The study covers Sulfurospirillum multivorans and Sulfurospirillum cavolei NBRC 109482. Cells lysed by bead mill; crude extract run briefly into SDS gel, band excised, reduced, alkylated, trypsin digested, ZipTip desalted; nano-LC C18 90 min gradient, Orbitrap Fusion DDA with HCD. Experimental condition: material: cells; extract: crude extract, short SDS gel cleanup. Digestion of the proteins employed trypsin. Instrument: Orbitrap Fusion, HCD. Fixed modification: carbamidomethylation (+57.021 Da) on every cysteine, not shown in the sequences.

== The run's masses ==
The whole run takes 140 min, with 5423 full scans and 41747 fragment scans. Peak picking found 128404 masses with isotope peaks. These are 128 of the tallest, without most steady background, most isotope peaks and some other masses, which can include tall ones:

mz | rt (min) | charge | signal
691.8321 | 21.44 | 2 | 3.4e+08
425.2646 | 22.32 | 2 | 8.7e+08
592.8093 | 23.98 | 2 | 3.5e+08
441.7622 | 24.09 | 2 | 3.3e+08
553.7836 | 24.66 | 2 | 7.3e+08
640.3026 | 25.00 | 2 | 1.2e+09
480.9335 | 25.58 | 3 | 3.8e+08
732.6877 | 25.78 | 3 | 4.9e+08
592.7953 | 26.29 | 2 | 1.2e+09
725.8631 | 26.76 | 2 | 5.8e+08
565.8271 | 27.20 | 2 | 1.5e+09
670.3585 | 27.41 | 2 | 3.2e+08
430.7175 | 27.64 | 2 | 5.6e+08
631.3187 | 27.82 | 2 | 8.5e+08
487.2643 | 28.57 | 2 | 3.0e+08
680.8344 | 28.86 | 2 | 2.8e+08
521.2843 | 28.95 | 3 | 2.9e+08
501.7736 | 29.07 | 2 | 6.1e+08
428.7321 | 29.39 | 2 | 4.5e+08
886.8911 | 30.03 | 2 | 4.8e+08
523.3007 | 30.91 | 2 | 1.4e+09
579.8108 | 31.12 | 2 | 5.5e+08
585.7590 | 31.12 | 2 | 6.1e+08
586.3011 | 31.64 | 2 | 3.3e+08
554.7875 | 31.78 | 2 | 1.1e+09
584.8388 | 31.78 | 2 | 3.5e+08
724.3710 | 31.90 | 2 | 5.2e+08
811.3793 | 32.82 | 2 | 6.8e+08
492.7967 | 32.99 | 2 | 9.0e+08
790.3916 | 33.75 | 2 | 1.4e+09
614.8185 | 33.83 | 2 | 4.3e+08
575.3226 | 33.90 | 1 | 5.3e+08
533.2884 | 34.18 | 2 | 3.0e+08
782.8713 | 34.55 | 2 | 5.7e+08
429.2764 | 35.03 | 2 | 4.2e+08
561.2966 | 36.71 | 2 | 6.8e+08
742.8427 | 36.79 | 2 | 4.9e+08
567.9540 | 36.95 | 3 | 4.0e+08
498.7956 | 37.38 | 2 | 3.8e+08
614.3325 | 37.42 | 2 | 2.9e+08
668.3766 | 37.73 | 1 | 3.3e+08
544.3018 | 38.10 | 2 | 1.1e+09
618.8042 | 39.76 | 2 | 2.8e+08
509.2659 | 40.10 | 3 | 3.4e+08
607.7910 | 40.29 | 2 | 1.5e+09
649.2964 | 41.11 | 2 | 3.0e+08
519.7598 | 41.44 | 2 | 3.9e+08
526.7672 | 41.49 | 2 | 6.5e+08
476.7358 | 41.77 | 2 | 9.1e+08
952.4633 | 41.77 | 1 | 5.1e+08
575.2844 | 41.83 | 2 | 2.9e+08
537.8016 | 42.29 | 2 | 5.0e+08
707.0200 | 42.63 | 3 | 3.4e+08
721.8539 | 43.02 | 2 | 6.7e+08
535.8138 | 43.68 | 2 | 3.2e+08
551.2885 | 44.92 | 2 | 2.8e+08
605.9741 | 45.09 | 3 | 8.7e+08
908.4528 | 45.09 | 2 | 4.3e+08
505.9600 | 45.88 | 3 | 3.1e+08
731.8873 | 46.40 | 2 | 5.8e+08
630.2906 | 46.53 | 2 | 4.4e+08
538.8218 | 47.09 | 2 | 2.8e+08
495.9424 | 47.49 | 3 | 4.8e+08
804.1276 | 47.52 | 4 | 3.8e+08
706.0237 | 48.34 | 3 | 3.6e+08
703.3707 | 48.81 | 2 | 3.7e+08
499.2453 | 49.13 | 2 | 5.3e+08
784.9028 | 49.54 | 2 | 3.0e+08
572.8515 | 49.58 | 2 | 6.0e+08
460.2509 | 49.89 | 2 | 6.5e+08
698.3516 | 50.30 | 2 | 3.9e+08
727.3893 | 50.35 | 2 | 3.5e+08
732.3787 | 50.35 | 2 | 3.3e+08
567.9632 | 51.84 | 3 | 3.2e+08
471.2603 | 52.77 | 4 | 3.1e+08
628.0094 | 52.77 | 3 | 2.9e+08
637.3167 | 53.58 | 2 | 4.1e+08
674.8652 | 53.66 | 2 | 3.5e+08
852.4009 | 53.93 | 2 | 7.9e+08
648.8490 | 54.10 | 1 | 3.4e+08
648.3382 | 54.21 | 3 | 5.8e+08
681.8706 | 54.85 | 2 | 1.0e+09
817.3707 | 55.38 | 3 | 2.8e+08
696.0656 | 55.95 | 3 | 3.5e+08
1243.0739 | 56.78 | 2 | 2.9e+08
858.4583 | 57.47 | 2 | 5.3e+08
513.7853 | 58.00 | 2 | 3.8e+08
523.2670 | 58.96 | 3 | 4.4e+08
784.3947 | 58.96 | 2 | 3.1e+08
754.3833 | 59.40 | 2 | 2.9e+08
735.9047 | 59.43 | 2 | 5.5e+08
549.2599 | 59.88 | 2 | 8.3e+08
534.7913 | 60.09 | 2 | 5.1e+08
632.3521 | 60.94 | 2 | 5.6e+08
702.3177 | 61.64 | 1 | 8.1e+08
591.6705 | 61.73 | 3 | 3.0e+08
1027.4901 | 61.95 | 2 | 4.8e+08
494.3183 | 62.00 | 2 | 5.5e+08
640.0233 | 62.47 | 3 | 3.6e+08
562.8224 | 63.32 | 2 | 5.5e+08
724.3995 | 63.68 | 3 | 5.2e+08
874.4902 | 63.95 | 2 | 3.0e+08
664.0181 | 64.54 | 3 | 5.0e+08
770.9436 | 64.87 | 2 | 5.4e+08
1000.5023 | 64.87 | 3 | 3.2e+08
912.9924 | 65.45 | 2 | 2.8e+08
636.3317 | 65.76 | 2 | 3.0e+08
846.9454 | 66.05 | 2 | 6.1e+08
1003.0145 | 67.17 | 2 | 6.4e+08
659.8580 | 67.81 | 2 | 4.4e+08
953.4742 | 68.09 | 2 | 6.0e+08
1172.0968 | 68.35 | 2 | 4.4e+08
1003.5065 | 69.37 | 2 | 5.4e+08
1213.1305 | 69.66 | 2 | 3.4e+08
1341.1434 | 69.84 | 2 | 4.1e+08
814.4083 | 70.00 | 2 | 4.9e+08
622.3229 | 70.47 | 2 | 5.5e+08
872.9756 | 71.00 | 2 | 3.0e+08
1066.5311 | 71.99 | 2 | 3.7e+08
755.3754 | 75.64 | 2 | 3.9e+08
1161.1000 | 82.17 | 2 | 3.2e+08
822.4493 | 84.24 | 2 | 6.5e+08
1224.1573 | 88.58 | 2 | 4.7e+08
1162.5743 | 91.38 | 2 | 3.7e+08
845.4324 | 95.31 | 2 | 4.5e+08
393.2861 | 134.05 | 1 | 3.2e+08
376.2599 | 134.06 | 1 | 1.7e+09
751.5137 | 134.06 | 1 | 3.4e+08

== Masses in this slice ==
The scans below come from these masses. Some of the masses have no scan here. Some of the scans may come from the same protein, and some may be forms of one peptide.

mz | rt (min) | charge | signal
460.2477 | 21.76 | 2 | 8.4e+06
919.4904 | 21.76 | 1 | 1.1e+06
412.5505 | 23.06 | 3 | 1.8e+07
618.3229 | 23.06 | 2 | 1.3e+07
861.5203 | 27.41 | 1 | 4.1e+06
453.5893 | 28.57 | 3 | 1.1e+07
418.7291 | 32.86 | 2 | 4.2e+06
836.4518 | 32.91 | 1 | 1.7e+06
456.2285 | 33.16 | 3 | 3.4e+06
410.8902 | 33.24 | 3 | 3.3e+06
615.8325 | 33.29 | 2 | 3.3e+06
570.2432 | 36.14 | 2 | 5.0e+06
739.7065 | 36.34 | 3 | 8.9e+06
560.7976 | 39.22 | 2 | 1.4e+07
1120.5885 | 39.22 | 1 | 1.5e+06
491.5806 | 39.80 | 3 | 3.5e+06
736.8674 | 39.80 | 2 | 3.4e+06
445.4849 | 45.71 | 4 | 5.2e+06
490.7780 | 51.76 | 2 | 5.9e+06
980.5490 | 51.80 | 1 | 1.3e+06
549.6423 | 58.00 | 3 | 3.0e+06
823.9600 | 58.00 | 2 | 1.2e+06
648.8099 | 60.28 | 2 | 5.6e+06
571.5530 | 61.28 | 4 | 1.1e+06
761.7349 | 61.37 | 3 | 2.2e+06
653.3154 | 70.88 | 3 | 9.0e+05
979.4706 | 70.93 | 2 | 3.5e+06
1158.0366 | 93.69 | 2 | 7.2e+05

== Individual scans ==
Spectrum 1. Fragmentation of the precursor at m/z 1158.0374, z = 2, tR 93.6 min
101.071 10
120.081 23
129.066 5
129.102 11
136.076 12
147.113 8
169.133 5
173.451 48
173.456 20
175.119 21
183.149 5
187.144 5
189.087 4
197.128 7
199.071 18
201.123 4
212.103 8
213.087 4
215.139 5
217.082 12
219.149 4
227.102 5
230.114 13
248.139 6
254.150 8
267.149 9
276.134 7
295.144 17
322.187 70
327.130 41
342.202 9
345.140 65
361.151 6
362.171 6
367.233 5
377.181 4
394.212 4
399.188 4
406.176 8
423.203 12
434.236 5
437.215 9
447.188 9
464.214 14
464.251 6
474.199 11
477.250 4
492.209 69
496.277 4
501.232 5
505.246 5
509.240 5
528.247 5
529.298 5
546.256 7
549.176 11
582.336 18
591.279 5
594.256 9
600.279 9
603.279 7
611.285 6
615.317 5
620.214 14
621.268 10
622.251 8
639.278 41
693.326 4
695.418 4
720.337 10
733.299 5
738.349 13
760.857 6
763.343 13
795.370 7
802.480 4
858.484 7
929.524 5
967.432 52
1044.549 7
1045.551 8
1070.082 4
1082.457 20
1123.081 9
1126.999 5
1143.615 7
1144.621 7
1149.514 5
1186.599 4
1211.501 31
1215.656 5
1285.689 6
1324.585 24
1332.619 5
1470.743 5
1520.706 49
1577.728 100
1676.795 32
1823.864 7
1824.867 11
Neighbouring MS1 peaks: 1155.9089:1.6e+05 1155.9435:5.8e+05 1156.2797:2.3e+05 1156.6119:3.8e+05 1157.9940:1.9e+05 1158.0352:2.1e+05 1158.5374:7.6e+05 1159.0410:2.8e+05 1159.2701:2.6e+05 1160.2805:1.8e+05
Possible sequences:
1. DTQFFVGPVIEDGFYYDFR | 0.99
Peak identities:
101.071,imm Q
120.081,imm F
136.076,imm Y
169.133,int. PV-CO
175.119,y1
189.087,a2
197.128,int. PV
199.071,b2-H2O
212.103,int. TQ-H2O
217.082,b2
230.114,int. TQ
248.139,int. QF-CO
254.150,int. VGP
267.149,int. FF-CO
276.134,int. QF
295.144,int. FF
322.187,y2
327.130,b3-H2O
342.202,int. VIE
345.140,b3
367.233,int. GPVI
377.181,int. TQF
394.212,int. FFV
423.203,int. QFF
437.215,y3
464.214,a4
474.199,b4-H2O
492.209,b4
600.279,y4
611.285,a5
621.268,b5-H2O
622.251,b5-NH3
639.278,b5
720.337,b6-H2O
738.349,b6
760.857,y12(2+)
763.343,y5
795.370,b7
967.432,y7
1082.457,y8
1149.514,prec-NH3(2+)
1211.501,y9
1324.585,y10
1520.706,y12
1577.728,y13
1676.795,y14
1823.864,y15
1824.867,y15 iso1

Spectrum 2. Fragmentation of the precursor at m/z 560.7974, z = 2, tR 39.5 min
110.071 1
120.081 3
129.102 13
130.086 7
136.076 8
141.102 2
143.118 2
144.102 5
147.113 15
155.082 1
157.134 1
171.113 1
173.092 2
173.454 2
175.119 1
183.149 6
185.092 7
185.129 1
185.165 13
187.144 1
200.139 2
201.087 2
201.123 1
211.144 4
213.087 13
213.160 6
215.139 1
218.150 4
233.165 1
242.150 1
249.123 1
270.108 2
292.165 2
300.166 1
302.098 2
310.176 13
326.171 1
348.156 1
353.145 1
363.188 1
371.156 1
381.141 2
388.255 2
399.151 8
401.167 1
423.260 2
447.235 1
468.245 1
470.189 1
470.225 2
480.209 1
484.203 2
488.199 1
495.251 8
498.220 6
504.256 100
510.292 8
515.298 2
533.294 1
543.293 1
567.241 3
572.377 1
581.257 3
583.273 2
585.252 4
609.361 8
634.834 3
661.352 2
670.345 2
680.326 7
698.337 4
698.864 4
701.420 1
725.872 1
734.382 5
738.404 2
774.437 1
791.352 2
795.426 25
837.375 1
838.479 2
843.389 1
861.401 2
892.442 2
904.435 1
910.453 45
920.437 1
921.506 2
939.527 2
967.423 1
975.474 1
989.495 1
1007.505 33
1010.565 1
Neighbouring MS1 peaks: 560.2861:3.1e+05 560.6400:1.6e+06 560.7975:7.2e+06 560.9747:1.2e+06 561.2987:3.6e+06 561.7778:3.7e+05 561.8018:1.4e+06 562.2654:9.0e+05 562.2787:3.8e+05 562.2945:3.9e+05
Possible sequences:
1. IPDGEVSIYK | 0.99
Peak identities:
129.102,y1-H2O
130.086,y1-NH3
136.076,imm Y
147.113,y1
183.149,a2
185.092,int. PD-CO
201.123,int. SI
211.144,b2
213.087,int. PD
270.108,int. PDG
292.165,y2-H2O
302.098,int. DGE
310.176,y2
326.171,b3
399.151,int. PDGE
401.167,int. DGEV
423.260,y3
495.251,y9-H2O(2+)
498.220,int. PDGEV
504.256,y9(2+)
510.292,y4
585.252,int. PDGEVS
609.361,y5
670.345,a7
680.326,b7-H2O
698.337,b7
738.404,y6
795.426,y7
892.442,y8-H2O
910.453,y8
989.495,y9-H2O
1007.505,y9

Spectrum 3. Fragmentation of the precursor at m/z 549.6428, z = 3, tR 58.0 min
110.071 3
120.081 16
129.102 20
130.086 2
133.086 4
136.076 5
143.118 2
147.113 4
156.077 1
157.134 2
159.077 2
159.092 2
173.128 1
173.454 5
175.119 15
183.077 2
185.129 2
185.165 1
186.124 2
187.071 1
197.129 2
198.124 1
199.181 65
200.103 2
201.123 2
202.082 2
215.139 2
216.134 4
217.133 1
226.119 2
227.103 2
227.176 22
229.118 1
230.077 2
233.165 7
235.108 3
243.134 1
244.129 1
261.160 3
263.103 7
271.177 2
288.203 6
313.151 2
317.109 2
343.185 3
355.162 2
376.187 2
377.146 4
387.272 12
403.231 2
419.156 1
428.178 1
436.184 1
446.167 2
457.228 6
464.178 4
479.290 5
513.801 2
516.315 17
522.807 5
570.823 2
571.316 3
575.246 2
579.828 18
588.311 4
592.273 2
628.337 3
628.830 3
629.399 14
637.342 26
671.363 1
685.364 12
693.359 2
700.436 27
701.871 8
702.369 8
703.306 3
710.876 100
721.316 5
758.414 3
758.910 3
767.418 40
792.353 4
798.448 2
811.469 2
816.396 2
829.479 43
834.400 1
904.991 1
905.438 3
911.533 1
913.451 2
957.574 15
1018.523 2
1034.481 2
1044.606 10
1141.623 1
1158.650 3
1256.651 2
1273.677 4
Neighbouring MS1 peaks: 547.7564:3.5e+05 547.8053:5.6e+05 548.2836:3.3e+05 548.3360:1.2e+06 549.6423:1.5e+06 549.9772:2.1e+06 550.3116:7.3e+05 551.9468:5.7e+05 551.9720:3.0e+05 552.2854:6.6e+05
Possible sequences:
1. ILFDNSKEALEVIR | 0.99
Peak identities:
120.081,imm F
157.134,int. AL-CO
175.119,y1
185.129,int. AL
198.124,int. SK-H2O
199.181,a2
201.123,int. EV-CO
202.082,int. NS
215.139,int. LE-CO
216.134,int. SK
227.176,b2
229.118,int. EV
230.077,int. DN
233.165,int. LF-CO
235.108,int. FD-CO
243.134,int. LE
261.160,int. LF
263.103,int. FD
271.177,y2-NH3
288.203,y2
317.109,int. DNS
376.187,int. LFD
377.146,int. FDN
387.272,y3
464.178,int. FDNS
479.290,y8(2+)
513.801,y9-H2O(2+)
516.315,y4
522.807,y9(2+)
570.823,y10-H2O(2+)
571.316,y10-NH3(2+)
579.828,y10(2+)
628.337,y11-H2O(2+)
628.830,y11-NH3(2+)
629.399,y5
637.342,y11(2+)
671.363,b12-H2O(2+)
700.436,y6
701.871,y12-H2O(2+)
702.369,y12-NH3(2+)
710.876,y12(2+)
758.414,y13-H2O(2+)
758.910,y13-NH3(2+)
767.418,y13(2+)
811.469,y7-H2O
829.479,y7
957.574,y8
1018.523,b9
1044.606,y9
1141.623,y10-NH3
1158.650,y10
1256.651,y11-NH3
1273.677,y11

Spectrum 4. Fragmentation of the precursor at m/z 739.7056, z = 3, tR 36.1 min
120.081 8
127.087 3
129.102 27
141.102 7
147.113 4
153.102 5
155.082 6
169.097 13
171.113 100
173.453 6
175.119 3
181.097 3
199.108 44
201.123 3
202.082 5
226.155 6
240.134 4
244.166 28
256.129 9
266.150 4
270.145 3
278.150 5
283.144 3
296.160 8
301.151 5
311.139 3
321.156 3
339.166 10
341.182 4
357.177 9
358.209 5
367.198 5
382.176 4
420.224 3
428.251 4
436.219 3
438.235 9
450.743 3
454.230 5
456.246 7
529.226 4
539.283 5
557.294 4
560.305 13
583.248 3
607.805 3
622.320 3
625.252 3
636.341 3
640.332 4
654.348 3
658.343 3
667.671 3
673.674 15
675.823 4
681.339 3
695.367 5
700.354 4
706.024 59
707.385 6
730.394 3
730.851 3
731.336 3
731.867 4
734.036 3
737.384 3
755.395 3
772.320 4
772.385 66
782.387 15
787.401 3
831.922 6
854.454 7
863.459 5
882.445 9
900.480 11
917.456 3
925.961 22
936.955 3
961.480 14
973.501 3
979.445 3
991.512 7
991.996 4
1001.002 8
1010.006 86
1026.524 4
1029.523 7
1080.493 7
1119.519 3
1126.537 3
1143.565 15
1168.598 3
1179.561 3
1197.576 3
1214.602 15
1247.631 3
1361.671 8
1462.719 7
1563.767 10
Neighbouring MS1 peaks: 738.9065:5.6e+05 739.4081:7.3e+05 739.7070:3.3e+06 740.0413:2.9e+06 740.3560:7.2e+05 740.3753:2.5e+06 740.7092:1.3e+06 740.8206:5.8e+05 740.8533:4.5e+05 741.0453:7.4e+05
Possible sequences:
1. TPPASTVTTFANEKPDTTNPK | 0.99
Peak identities:
120.081,imm F
129.102,y1-H2O
141.102,int. PA-CO
147.113,y1
169.097,int. PA
171.113,a2
181.097,b2-H2O
199.108,b2
201.123,int. TV
226.155,y2-H2O
244.166,y2
256.129,int. PAS
266.150,int. PPA
278.150,b3-H2O
296.160,b3
341.182,y3-NH3
357.177,int. PAST
358.209,y3
367.198,b4
436.219,b5-H2O
450.743,y8(2+)
454.230,b5
456.246,int. PASTV
529.226,int. PDTTN
557.294,int. PASTVT
560.305,y5
607.805,y11(2+)
636.341,b7-H2O
654.348,b7
673.674,y19(3+)
681.339,y12(2+)
706.024,y20(3+)
731.867,y13(2+)
734.036,prec-NH3(3+)
737.384,b8-H2O
755.395,b8
772.385,y7
782.387,y14(2+)
831.922,y15(2+)
882.445,y16(2+)
900.480,y8
917.456,y17-NH3(2+)
925.961,y17(2+)
961.480,y18(2+)
1001.002,y19-H2O(2+)
1010.006,y19(2+)
1029.523,y9
1126.537,y10-NH3
1143.565,y10
1197.576,y11-NH3
1214.602,y11
1361.671,y12
1462.719,y13
1563.767,y14

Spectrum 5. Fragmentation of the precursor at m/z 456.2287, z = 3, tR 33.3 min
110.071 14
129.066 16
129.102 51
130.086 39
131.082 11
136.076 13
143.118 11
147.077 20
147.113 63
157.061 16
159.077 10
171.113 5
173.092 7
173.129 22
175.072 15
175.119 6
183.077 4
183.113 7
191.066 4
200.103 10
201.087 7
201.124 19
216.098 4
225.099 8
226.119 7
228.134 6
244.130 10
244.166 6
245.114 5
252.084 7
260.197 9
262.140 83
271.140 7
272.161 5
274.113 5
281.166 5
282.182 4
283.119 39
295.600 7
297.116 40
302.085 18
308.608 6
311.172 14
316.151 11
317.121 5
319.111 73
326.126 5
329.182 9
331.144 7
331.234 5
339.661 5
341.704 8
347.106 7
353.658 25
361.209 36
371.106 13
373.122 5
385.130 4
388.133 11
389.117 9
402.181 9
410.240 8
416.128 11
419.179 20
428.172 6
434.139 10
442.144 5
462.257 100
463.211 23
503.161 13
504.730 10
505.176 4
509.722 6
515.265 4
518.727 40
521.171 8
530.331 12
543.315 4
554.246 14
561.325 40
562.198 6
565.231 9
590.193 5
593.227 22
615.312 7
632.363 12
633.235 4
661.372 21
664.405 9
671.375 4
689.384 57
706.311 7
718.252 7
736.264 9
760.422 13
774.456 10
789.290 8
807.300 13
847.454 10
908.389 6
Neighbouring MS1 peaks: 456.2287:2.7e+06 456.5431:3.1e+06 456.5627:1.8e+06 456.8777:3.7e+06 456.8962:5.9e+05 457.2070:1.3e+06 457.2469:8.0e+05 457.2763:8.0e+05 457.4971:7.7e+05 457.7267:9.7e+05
Possible sequences:
1. HSCAHLMAQAIK | 0.99
Peak identities:
110.071,imm H
129.102,y1-H2O
130.086,y1-NH3
147.113,y1
225.099,b2
260.197,y2
271.140,int. AQA
297.116,b5(2+)
331.144,int. MAQ
331.234,y3
353.658,b6(2+)
385.130,b3
402.181,int. MAQA
419.179,b7(2+)
509.722,b9-H2O(2+)
518.727,b9(2+)
530.331,y5
554.246,b10(2+)
565.231,a5
593.227,b5
615.312,y11(2+)
661.372,y6
706.311,b6
774.456,y7
908.389,b8

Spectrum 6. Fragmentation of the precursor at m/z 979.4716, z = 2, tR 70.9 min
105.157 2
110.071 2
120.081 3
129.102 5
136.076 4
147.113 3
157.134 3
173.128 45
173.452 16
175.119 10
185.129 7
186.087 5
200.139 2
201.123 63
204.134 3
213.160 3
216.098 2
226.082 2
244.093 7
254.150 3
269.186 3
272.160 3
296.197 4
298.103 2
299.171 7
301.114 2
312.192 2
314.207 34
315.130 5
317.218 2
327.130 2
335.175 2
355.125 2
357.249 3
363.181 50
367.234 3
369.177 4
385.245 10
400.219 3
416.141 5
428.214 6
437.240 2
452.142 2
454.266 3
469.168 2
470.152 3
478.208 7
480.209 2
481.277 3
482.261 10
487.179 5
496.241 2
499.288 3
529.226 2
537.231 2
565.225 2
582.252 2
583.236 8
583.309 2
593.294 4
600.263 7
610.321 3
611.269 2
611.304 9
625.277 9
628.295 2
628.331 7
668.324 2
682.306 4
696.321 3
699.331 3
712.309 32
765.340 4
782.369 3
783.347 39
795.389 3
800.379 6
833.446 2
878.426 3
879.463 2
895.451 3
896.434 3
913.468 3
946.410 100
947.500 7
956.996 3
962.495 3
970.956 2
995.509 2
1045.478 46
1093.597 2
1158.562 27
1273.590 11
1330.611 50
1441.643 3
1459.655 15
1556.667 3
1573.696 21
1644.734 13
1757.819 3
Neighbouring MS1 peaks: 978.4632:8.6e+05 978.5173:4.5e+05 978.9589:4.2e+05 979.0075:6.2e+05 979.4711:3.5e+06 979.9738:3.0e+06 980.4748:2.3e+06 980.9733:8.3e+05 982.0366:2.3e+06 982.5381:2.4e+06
Possible sequences:
1. TVLANEGDLVYASFDGMR | 0.99
Peak identities:
120.081,imm F
136.076,imm Y
157.134,int. LA-CO
173.128,a2
175.119,y1
185.129,int. LA
186.087,int. AN
201.123,b2
213.160,int. VL
216.098,int. NE-CO
226.082,int. NE-H2O
244.093,int. NE
296.197,b3-H2O
299.171,int. LAN
301.114,int. NEG
314.207,b3
315.130,int. ANE
357.249,a4
363.181,y3
367.234,b4-H2O
385.245,b4
416.141,int. NEGD
428.214,int. LANE
478.208,y4
481.277,b5-H2O
482.261,b5-NH3
499.288,b5
610.321,b6-H2O
611.304,b6-NH3
625.277,y5
628.295,y11-H2O(2+)
628.331,b6
668.324,b7-NH3
712.309,y6
765.340,y7-H2O
782.369,b8-H2O
783.347,y7
800.379,b8
895.451,b9-H2O
896.434,b9-NH3
913.468,b9
946.410,y8
970.956,prec-NH3(2+)
995.509,b10-NH3
1045.478,y9
1158.562,y10
1273.590,y11
1330.611,y12
1441.643,y13-H2O
1459.655,y13
1556.667,y14-NH3
1573.696,y14
1644.734,y15
1757.819,y16

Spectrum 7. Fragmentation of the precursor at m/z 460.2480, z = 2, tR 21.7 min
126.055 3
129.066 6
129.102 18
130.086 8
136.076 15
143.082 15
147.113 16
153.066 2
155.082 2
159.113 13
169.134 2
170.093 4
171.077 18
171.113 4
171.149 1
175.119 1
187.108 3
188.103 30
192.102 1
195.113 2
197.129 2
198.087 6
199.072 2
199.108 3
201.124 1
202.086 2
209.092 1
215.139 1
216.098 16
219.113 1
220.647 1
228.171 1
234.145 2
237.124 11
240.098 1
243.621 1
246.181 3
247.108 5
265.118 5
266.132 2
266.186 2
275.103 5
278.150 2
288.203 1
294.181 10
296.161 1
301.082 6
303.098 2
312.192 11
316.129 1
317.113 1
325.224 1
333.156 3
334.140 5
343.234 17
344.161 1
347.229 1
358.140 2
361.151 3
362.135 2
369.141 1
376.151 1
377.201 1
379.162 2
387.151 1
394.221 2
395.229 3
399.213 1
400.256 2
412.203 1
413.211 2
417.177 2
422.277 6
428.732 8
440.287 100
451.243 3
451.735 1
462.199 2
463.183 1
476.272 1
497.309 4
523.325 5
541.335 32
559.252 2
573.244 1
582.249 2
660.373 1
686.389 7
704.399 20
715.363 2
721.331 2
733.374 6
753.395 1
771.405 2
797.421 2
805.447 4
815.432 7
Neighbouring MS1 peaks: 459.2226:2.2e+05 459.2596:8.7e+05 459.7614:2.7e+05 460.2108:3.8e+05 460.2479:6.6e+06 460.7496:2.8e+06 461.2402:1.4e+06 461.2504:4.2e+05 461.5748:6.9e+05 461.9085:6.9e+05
Possible sequences:
1. NTYTPPVK | 0.99
Peak identities:
129.102,y1-H2O
130.086,y1-NH3
136.076,imm Y
147.113,y1
169.134,int. PV-CO
171.113,int. TP-CO
188.103,a2
195.113,int. PP
197.129,int. PV
198.087,b2-H2O
199.072,b2-NH3
199.108,int. TP
216.098,b2
220.647,y4(2+)
228.171,y2-H2O
237.124,int. TY-CO
246.181,y2
247.108,int. TY-H2O
265.118,int. TY
278.150,int. TPP-H2O
294.181,int. PPV
296.161,int. TPP
325.224,y3-H2O
343.234,y3
361.151,b3-H2O
362.135,b3-NH3
379.162,b3
394.221,y7-H2O(2+)
395.229,int. TPPV
422.277,y4-H2O
440.287,y4
451.243,prec-H2O(2+)
451.735,prec-NH3(2+)
462.199,b4-H2O
463.183,b4-NH3
523.325,y5-H2O
541.335,y5
559.252,b5-H2O
686.389,y6-H2O
704.399,y6
805.447,y7

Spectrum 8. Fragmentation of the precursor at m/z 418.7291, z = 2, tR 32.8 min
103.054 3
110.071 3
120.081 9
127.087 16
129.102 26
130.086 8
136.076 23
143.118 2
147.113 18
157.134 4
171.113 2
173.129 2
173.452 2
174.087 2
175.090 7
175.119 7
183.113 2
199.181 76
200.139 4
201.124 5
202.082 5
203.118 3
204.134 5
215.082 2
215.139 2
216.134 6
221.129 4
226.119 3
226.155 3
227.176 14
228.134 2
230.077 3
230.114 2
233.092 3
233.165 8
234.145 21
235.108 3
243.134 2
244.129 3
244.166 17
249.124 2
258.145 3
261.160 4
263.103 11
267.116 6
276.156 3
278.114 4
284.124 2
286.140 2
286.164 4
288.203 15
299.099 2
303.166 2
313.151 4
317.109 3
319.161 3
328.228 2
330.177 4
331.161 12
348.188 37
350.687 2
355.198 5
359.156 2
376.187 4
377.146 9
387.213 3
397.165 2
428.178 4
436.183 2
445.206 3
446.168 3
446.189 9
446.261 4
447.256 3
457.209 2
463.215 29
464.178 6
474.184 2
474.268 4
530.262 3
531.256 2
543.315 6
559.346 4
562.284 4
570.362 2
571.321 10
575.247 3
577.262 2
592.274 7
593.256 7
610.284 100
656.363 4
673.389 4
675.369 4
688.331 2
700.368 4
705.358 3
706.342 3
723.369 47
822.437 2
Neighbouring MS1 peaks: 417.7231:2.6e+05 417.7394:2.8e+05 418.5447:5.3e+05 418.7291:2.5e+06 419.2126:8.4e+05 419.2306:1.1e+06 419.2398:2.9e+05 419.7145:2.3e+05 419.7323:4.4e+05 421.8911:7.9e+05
Compared with scan 3, the neutral mass is about 810.46 Da lighter. Shared peaks include that scan's b2. Moved by the same mass: scan 3's y8 to 147.113 (y1 here), y9 to 234.145 (y2 here), y10 to 348.188 (y3 here), y11 to 463.215 (y4 here).
Possible sequences:
1. ILFDNSK | 0.99
Peak identities:
120.081,imm F
129.102,y1-H2O
130.086,y1-NH3
147.113,y1
174.087,int. NS-CO
199.181,a2
202.082,int. NS
216.134,y2-H2O
227.176,b2
230.077,int. DN
233.165,int. LF-CO
234.145,y2
235.108,int. FD-CO
261.160,int. LF
263.103,int. FD
299.099,int. DNS-H2O
317.109,int. DNS
330.177,y3-H2O
331.161,y3-NH3
348.188,y3
376.187,int. LFD
377.146,int. FDN
445.206,y4-H2O
446.189,y4-NH3
463.215,y4
464.178,int. FDNS
592.274,y5-H2O
593.256,y5-NH3
610.284,y5
705.358,y6-H2O
706.342,y6-NH3
723.369,y6

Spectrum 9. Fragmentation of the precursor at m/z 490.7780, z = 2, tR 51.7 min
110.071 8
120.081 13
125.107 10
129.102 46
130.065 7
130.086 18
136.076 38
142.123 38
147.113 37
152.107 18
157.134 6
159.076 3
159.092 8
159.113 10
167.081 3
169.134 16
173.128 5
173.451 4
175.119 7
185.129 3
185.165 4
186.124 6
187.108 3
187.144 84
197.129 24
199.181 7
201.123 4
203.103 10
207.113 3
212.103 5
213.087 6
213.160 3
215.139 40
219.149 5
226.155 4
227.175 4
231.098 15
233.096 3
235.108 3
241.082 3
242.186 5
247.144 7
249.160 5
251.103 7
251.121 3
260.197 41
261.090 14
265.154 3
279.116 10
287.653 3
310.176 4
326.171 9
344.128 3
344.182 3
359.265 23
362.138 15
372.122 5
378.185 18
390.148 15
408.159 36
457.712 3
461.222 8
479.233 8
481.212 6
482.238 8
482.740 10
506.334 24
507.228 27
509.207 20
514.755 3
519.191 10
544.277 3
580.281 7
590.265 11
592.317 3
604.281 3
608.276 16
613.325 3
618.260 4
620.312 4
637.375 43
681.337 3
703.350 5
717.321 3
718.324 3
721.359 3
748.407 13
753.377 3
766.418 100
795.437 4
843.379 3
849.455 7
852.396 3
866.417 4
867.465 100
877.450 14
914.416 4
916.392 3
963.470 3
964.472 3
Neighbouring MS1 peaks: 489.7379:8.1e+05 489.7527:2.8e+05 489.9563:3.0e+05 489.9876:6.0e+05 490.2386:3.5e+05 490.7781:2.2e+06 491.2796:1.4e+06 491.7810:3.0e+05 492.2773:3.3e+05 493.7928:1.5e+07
Possible sequences:
1. LTEMFVIK | 0.99
Peak identities:
120.081,imm F
129.102,y1-H2O
130.086,y1-NH3
147.113,y1
185.165,int. VI-CO
187.144,a2
197.129,b2-H2O
203.103,int. TE-CO
213.087,int. TE-H2O
213.160,int. VI
215.139,b2
219.149,int. FV-CO
231.098,int. TE
233.096,int. EM-CO
242.186,y2-H2O
247.144,int. FV
251.121,int. MF-CO
260.197,y2
261.090,int. EM
279.116,int. MF
326.171,b3-H2O
344.128,int. TEM-H2O
344.182,b3
359.265,y3
362.138,int. TEM
378.185,int. MFV
390.148,int. EMF-H2O
408.159,int. EMF
506.334,y4
507.228,int. EMFV
509.207,int. TEMF
604.281,b5-H2O
637.375,y5
703.350,b6-H2O
721.359,b6
748.407,y6-H2O
766.418,y6
849.455,y7-H2O
867.465,y7

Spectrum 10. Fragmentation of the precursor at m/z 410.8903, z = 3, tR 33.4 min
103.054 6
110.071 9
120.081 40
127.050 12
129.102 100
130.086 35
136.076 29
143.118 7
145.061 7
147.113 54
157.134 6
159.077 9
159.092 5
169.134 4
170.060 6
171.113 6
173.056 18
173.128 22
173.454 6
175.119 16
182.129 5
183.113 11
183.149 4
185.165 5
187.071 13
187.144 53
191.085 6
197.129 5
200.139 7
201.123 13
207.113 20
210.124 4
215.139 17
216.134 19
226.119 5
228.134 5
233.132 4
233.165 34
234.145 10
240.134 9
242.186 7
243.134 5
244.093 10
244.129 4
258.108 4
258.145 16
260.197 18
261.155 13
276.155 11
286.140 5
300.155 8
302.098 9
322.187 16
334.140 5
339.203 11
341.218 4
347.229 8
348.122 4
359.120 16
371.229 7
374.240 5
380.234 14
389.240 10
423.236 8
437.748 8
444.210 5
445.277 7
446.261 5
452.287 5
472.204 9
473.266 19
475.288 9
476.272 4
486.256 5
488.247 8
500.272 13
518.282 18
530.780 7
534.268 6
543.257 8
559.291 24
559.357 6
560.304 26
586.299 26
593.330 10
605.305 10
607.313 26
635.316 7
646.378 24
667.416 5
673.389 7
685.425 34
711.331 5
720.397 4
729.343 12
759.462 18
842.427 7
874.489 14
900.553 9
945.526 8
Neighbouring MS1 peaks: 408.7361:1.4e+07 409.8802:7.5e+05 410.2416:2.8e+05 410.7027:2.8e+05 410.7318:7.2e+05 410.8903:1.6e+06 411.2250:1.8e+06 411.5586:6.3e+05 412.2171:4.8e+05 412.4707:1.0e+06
Possible sequences:
1. IGDADLKEIEK | 0.99
Peak identities:
129.102,y1-H2O
130.086,y1-NH3
143.118,a2
147.113,y1
171.113,b2
244.093,int. GDA
258.145,a3
276.155,y2
286.140,b3
300.155,int. ADL
302.098,int. DAD
359.120,int. GDAD
371.229,y3-H2O
380.234,y6(2+)
389.240,y3
437.748,y7(2+)
444.210,a5
472.204,b5
473.266,y8(2+)
486.256,int. DLKE
500.272,y4-H2O
518.282,y4
530.780,y9(2+)
534.268,b10-NH3(2+)
559.291,y10(2+)
646.378,y5
759.462,y6
842.427,b8
874.489,y7
945.526,y8
Probably mixed in: MSISKPIGAISK (3+, m/z 411.24): y2 234.145, y3 347.229, y5 475.288, y7 685.425, y9 900.553

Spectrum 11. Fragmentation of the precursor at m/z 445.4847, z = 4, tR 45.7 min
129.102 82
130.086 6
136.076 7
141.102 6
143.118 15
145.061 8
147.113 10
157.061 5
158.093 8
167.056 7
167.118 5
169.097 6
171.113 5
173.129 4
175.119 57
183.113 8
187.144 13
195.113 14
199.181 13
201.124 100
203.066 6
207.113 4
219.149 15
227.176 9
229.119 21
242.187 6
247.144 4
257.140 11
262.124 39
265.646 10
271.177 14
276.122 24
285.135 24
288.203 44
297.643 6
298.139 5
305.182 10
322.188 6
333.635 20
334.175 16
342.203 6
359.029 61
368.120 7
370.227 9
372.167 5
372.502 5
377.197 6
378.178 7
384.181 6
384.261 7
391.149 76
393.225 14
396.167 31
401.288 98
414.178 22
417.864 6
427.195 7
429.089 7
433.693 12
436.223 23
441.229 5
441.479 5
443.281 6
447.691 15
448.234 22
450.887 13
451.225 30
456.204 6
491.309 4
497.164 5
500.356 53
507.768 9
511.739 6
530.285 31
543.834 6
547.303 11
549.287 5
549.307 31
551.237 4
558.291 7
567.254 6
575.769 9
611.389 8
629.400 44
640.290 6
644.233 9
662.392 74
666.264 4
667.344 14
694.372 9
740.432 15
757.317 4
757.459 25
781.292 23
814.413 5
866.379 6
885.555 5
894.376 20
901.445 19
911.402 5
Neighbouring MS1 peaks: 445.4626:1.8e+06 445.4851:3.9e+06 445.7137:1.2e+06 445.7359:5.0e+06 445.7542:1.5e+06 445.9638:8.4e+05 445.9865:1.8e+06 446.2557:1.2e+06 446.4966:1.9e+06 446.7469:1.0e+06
Possible sequences:
1. HFEHDDLKQEVLLR | 0.99
Peak identities:
158.093,y1-NH3
175.119,y1
199.181,int. LL-CO
201.124,int. DL-CO
227.176,int. LL
229.119,int. DL
242.187,int. LK
257.140,a2
271.177,y2-NH3
276.122,b4(2+)
285.135,b2
288.203,y2
333.635,b5(2+)
342.203,int. EVL
368.120,int. HDD
370.227,y6-H2O(2+)
384.181,b9(3+)
384.261,y3-NH3
391.149,b6(2+)
396.167,b3-H2O
401.288,y3
414.178,b3
427.195,b10(3+)
441.229,prec-NH3(4+)
441.479,prec-NH3(4+) iso1
443.281,y7(2+)
447.691,b7(2+)
491.309,y8-NH3(2+)
497.164,int. EHDD
500.356,y4
511.739,b8(2+)
551.237,b4
567.254,b9-NH3(2+)
575.769,b9(2+)
611.389,y5-H2O
629.400,y5
640.290,b10(2+)
666.264,b5
740.432,y6-NH3
757.459,y6
781.292,b6
866.379,a7
885.555,y7
894.376,b7

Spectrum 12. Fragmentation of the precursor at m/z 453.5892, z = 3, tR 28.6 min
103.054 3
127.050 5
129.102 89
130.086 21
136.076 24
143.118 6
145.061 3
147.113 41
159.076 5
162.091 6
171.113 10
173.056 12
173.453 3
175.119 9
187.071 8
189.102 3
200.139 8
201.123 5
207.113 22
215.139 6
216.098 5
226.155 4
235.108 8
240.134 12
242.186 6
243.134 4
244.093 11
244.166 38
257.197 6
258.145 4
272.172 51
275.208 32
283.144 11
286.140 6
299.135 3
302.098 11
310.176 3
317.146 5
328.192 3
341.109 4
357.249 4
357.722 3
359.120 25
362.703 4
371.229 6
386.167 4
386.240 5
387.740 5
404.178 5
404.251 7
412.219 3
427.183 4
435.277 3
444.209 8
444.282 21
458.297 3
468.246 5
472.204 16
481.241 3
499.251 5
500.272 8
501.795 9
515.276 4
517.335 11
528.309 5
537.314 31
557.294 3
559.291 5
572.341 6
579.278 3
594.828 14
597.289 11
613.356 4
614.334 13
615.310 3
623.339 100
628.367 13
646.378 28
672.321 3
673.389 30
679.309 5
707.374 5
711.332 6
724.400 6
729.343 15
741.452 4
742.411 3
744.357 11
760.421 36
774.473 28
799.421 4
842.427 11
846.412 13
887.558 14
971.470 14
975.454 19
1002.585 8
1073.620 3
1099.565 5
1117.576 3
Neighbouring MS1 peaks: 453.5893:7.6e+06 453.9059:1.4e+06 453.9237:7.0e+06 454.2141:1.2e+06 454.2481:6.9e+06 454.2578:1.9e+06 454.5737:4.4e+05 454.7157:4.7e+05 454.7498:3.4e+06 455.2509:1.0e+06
Compared with scan 10, this peptide measures about 128.10 Da heavier. Recurring here: scan 10's b2, b3, b5, b8 and y1. Shifted by that mass: that scan's y2 to 404.251 (y3 here), y3 to 517.335 (y4 here), y4 to 646.378 (y5 here), y5 to 774.473 (y6 here), y6 to 887.558 (y7 here).
Possible sequences:
1. IGDADLKEIEKK | 0.99
Peak identities:
129.102,y1-H2O
130.086,y1-NH3
143.118,a2
147.113,y1
171.113,b2
244.093,int. GDA
257.197,y2-H2O
258.145,a3
275.208,y2
286.140,b3
302.098,int. DAD
359.120,int. GDAD
371.229,int. LKE
386.240,y3-H2O
387.740,y6(2+)
404.251,y3
435.277,y7-H2O(2+)
444.209,a5
444.282,y7(2+)
472.204,b5
500.272,int. KEIE
501.795,y8(2+)
517.335,y4
528.309,y9-H2O(2+)
537.314,y9(2+)
594.828,y10(2+)
614.334,y11-H2O(2+)
623.339,y11(2+)
628.367,y5-H2O
646.378,y5
774.473,y6
842.427,b8
887.558,y7
1002.585,y8
1073.620,y9

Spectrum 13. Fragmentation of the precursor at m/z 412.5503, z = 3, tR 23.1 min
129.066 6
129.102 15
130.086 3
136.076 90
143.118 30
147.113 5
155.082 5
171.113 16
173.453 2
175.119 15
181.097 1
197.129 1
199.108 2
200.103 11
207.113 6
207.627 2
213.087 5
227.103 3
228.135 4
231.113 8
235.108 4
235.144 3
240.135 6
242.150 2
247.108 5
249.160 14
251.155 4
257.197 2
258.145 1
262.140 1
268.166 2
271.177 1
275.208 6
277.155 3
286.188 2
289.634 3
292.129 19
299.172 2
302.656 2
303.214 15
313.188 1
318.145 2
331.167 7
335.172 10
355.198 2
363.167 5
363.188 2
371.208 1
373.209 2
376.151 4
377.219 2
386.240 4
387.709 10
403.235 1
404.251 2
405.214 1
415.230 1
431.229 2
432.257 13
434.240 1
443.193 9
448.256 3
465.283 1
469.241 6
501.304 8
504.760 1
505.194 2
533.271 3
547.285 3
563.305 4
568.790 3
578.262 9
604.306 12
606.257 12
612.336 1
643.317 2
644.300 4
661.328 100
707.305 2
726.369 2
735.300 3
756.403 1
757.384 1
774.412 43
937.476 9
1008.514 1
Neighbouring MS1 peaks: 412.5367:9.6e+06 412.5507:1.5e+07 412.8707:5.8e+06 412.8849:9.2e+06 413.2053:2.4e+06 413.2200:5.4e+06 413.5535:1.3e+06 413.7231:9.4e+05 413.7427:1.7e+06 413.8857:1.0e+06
Possible sequences:
1. VAGAYLGGDEKR | 0.99
Peak identities:
129.066,int. AG
136.076,imm Y
143.118,a2
171.113,b2
175.119,y1
200.103,int. AGA
207.113,int. AY-CO
207.627,y3-H2O(2+)
228.135,b3
235.108,int. AY
240.135,int. EK-H2O
249.160,int. YL-CO
258.145,int. EK
271.177,a4
277.155,int. YL
286.188,y2-NH3
292.129,int. GAY
299.172,b4
302.656,y5(2+)
303.214,y2
331.167,y6(2+)
363.167,int. AGAY
387.709,y7(2+)
405.214,int. GAYL
415.230,y3-NH3
432.257,y3
469.241,y8(2+)
504.760,y9(2+)
533.271,y10(2+)
547.285,y4
568.790,y11(2+)
604.306,y5
643.317,y6-H2O
644.300,y6-NH3
661.328,y6
756.403,y7-H2O
757.384,y7-NH3
774.412,y7
937.476,y8
1008.514,y9

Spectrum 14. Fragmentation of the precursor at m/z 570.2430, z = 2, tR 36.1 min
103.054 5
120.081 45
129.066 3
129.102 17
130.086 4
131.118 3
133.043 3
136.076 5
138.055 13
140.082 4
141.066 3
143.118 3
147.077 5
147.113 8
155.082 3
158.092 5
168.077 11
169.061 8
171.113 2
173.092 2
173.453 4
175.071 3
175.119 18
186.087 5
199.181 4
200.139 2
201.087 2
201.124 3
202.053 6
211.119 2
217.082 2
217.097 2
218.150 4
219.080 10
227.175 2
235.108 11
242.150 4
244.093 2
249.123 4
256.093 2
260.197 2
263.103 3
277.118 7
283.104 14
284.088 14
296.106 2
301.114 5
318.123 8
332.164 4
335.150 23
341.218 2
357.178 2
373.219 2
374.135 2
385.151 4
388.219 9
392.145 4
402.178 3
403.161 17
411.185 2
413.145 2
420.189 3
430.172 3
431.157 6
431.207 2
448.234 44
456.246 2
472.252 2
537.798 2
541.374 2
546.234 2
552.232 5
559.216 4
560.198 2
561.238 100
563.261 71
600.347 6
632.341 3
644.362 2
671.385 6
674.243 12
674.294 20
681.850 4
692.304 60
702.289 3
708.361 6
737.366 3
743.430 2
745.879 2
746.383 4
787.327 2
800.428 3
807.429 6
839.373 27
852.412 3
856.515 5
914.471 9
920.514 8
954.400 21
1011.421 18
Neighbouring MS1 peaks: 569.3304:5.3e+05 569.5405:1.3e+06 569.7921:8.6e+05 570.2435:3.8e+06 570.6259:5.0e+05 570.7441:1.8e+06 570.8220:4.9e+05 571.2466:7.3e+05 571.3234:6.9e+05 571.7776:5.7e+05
Possible sequences:
1. QGDFEDLCR | 0.99
Peak identities:
120.081,imm F
133.043,imm C(cam)
158.092,a2
168.077,b2-H2O
169.061,b2-NH3
175.119,y1
186.087,b2
235.108,int. DF-CO
249.123,int. FE-CO
263.103,int. DF
277.118,int. FE
283.104,b3-H2O
284.088,b3-NH3
301.114,b3
318.123,y2-NH3
335.150,y2
374.135,int. DFE-H2O
392.145,int. DFE
411.185,y6-H2O(2+)
420.189,y6(2+)
430.172,b4-H2O
431.157,b4-NH3
431.207,y3-NH3
448.234,y3
546.234,y4-NH3
559.216,b5-H2O
560.198,b5-NH3
561.238,prec-H2O(2+)
563.261,y4
674.243,b6-H2O
674.294,y5-H2O
692.304,y5
787.327,b7-H2O
839.373,y6
954.400,y7
1011.421,y8

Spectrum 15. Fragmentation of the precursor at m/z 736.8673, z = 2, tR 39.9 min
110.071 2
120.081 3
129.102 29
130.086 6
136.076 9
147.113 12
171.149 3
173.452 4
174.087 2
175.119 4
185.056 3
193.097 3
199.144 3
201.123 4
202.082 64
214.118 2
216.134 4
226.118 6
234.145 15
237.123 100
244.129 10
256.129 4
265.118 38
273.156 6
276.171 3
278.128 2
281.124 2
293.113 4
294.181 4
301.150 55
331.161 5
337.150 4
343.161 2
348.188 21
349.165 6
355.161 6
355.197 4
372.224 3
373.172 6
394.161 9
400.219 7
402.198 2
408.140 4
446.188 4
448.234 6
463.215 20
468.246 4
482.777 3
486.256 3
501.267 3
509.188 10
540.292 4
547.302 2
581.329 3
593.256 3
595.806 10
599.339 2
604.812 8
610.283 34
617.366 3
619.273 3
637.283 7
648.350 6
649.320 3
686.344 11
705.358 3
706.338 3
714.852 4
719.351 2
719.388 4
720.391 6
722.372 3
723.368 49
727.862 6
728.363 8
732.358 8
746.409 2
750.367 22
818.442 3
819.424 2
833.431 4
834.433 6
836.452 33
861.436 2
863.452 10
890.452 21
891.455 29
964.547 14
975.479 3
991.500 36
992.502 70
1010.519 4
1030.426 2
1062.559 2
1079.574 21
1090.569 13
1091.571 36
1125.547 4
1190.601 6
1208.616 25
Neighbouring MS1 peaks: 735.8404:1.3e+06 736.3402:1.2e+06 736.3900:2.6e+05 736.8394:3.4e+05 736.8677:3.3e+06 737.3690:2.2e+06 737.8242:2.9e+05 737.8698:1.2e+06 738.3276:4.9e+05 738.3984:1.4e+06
Relative to scan 8, this peptide measures about 636.28 Da heavier. The peaks in common include scan 8's y1, y2, y3, y4, y5 and y6. Shifted by that mass: scan 8's b2 to 863.452 (b7 here).
Possible sequences:
1. TYEDKILFDNSK | 0.99
Peak identities:
120.081,imm F
129.102,y1-H2O
130.086,y1-NH3
136.076,imm Y
147.113,y1
174.087,int. NS-CO
202.082,int. NS
216.134,y2-H2O
234.145,y2
237.123,a2
244.129,int. DK
265.118,b2
293.113,int. YE
331.161,y3-NH3
348.188,y3
355.161,int. EDK-H2O
373.172,int. EDK
394.161,b3
408.140,int. YED
446.188,y4-NH3
463.215,y4
482.777,y8(2+)
486.256,int. EDKI
509.188,b4
540.292,y9(2+)
593.256,y5-NH3
595.806,y10-H2O(2+)
604.812,y10(2+)
610.283,y5
619.273,b5-H2O
637.283,b5
686.344,y11(2+)
705.358,y6-H2O
706.338,y6-NH3
722.372,a6
723.368,y6
727.862,prec-H2O(2+)
728.363,prec-H2O(2+) iso1
732.358,b6-H2O
750.367,b6
818.442,y7-H2O
819.424,y7-NH3
836.452,y7
863.452,b7
964.547,y8
992.502,b8-H2O
1010.519,b8
1079.574,y9
1125.547,b9
1190.601,y10-H2O
1208.616,y10

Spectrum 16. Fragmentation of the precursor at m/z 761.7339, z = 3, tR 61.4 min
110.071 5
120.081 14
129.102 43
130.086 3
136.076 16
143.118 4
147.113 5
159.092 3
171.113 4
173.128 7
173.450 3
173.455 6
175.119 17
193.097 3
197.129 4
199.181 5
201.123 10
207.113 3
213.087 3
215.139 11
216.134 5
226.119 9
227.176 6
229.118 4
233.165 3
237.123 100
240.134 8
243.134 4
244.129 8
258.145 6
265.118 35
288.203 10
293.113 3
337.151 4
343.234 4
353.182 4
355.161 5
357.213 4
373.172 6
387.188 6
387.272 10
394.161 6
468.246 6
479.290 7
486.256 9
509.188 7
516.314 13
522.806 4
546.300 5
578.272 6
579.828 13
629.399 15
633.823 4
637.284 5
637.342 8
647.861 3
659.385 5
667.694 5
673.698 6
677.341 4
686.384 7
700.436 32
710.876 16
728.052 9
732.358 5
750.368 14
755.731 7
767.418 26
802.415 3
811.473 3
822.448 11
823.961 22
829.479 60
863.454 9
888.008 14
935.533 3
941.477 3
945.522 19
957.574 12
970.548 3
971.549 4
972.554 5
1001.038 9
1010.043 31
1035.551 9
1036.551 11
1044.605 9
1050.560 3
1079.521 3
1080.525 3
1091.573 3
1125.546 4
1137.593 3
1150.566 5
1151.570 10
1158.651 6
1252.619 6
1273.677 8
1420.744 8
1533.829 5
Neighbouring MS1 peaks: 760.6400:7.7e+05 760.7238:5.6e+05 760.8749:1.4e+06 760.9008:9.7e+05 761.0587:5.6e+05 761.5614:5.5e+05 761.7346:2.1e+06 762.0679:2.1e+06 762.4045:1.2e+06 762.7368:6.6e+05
Compared with scan 3, this peptide measures about 636.27 Da heavier. Shared peaks include scan 3's y9, y9(2+), y10, y10(2+), y11, y11(2+), y12(2+) and y13(2+). Moved by the same mass: scan 3's b2 to 863.454 (b7 here).
Possible sequences:
1. TYEDKILFDNSKEALEVIR | 0.99
Peak identities:
120.081,imm F
136.076,imm Y
175.119,y1
199.181,int. IL-CO
215.139,int. LE-CO
216.134,int. SK
227.176,int. IL
229.118,int. EV
237.123,a2
243.134,int. LE
244.129,int. DK
265.118,b2
288.203,y2
293.113,int. YE
355.161,int. EDK-H2O
357.213,int. DKI
373.172,int. EDK
387.272,y3
394.161,b3
479.290,y8(2+)
509.188,b4
516.314,y4
522.806,y9(2+)
579.828,y10(2+)
629.399,y5
637.284,b5
637.342,y11(2+)
673.698,y17(3+)
700.436,y6
710.876,y12(2+)
728.052,y18(3+)
732.358,b6-H2O
750.368,b6
755.731,prec-H2O(3+)
767.418,y13(2+)
811.473,y7-H2O
823.961,y14(2+)
829.479,y7
863.454,b7
888.008,y15(2+)
945.522,y16(2+)
957.574,y8
1001.038,y17-H2O(2+)
1010.043,y17(2+)
1044.605,y9
1091.573,y18(2+)
1125.546,b9
1158.651,y10
1273.677,y11
1420.744,y12
1533.829,y13
Probably mixed in: VTGIDPFLVGAM[Oxidation]AGR (2+, m/z 760.40): b2 201.123, b3 258.145, b5 486.256, y6 578.272, y7 677.341

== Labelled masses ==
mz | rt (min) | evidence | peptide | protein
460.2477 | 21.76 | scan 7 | NTYTPPVK | Periplasmic protein (A0AA86AK18)
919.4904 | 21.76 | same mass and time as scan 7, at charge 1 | NTYTPPVK | Periplasmic protein (A0AA86AK18)
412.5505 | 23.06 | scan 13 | VAGAYLGGDEKR | thrS
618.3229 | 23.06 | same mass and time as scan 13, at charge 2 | VAGAYLGGDEKR | thrS
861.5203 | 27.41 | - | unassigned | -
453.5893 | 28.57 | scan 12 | IGDADLKEIEKK | thrS
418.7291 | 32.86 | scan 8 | ILFDNSK | thrS
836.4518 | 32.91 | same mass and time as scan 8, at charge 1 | ILFDNSK | thrS
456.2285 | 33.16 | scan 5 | HSCAHLMAQAIK | thrS
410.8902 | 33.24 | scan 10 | IGDADLKEIEK | thrS
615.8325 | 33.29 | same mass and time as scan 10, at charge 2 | IGDADLKEIEK | thrS
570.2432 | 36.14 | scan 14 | QGDFEDLCR | thrS
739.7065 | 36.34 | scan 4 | TPPASTVTTFANEKPDTTNPK | Periplasmic protein (A0AA86AK18)
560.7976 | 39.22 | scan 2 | IPDGEVSIYK | thrS
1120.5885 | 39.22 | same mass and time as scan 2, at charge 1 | IPDGEVSIYK | thrS
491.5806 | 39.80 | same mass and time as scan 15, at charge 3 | TYEDKILFDNSK | thrS
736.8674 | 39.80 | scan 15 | TYEDKILFDNSK | thrS
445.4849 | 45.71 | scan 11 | HFEHDDLKQEVLLR | thrS
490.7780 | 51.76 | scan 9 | LTEMFVIK | Periplasmic protein (A0AA86AK18)
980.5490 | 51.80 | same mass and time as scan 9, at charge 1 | LTEMFVIK | Periplasmic protein (A0AA86AK18)
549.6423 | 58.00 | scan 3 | ILFDNSKEALEVIR | thrS
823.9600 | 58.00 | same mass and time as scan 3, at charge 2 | ILFDNSKEALEVIR | thrS
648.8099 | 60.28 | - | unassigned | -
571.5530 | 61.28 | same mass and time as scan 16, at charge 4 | TYEDKILFDNSKEALEVIR | thrS
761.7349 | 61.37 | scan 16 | TYEDKILFDNSKEALEVIR | thrS
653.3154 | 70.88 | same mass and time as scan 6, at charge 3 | TVLANEGDLVYASFDGMR | Periplasmic protein (A0AA86AK18)
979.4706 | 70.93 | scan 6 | TVLANEGDLVYASFDGMR | Periplasmic protein (A0AA86AK18)
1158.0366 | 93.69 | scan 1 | DTQFFVGPVIEDGFYYDFR | thrS

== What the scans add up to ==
- Scans 1, 2, 3, 5, 8, 10, 11, 12, 13, 14, 15 and 16: 12 peptides of Threonine--tRNA ligase (thrS, A0AA86AK85). These scans cover residues 26-56, 61-79, 84-95, 119-151 and 169-180 of its 605 residues.
- Scans 4, 6, 7 and 9: 4 peptides of Periplasmic protein (SMUL_0619, A0AA86AK18). These scans cover residues 24-44, 93-118 and 128-135 of its 172 residues.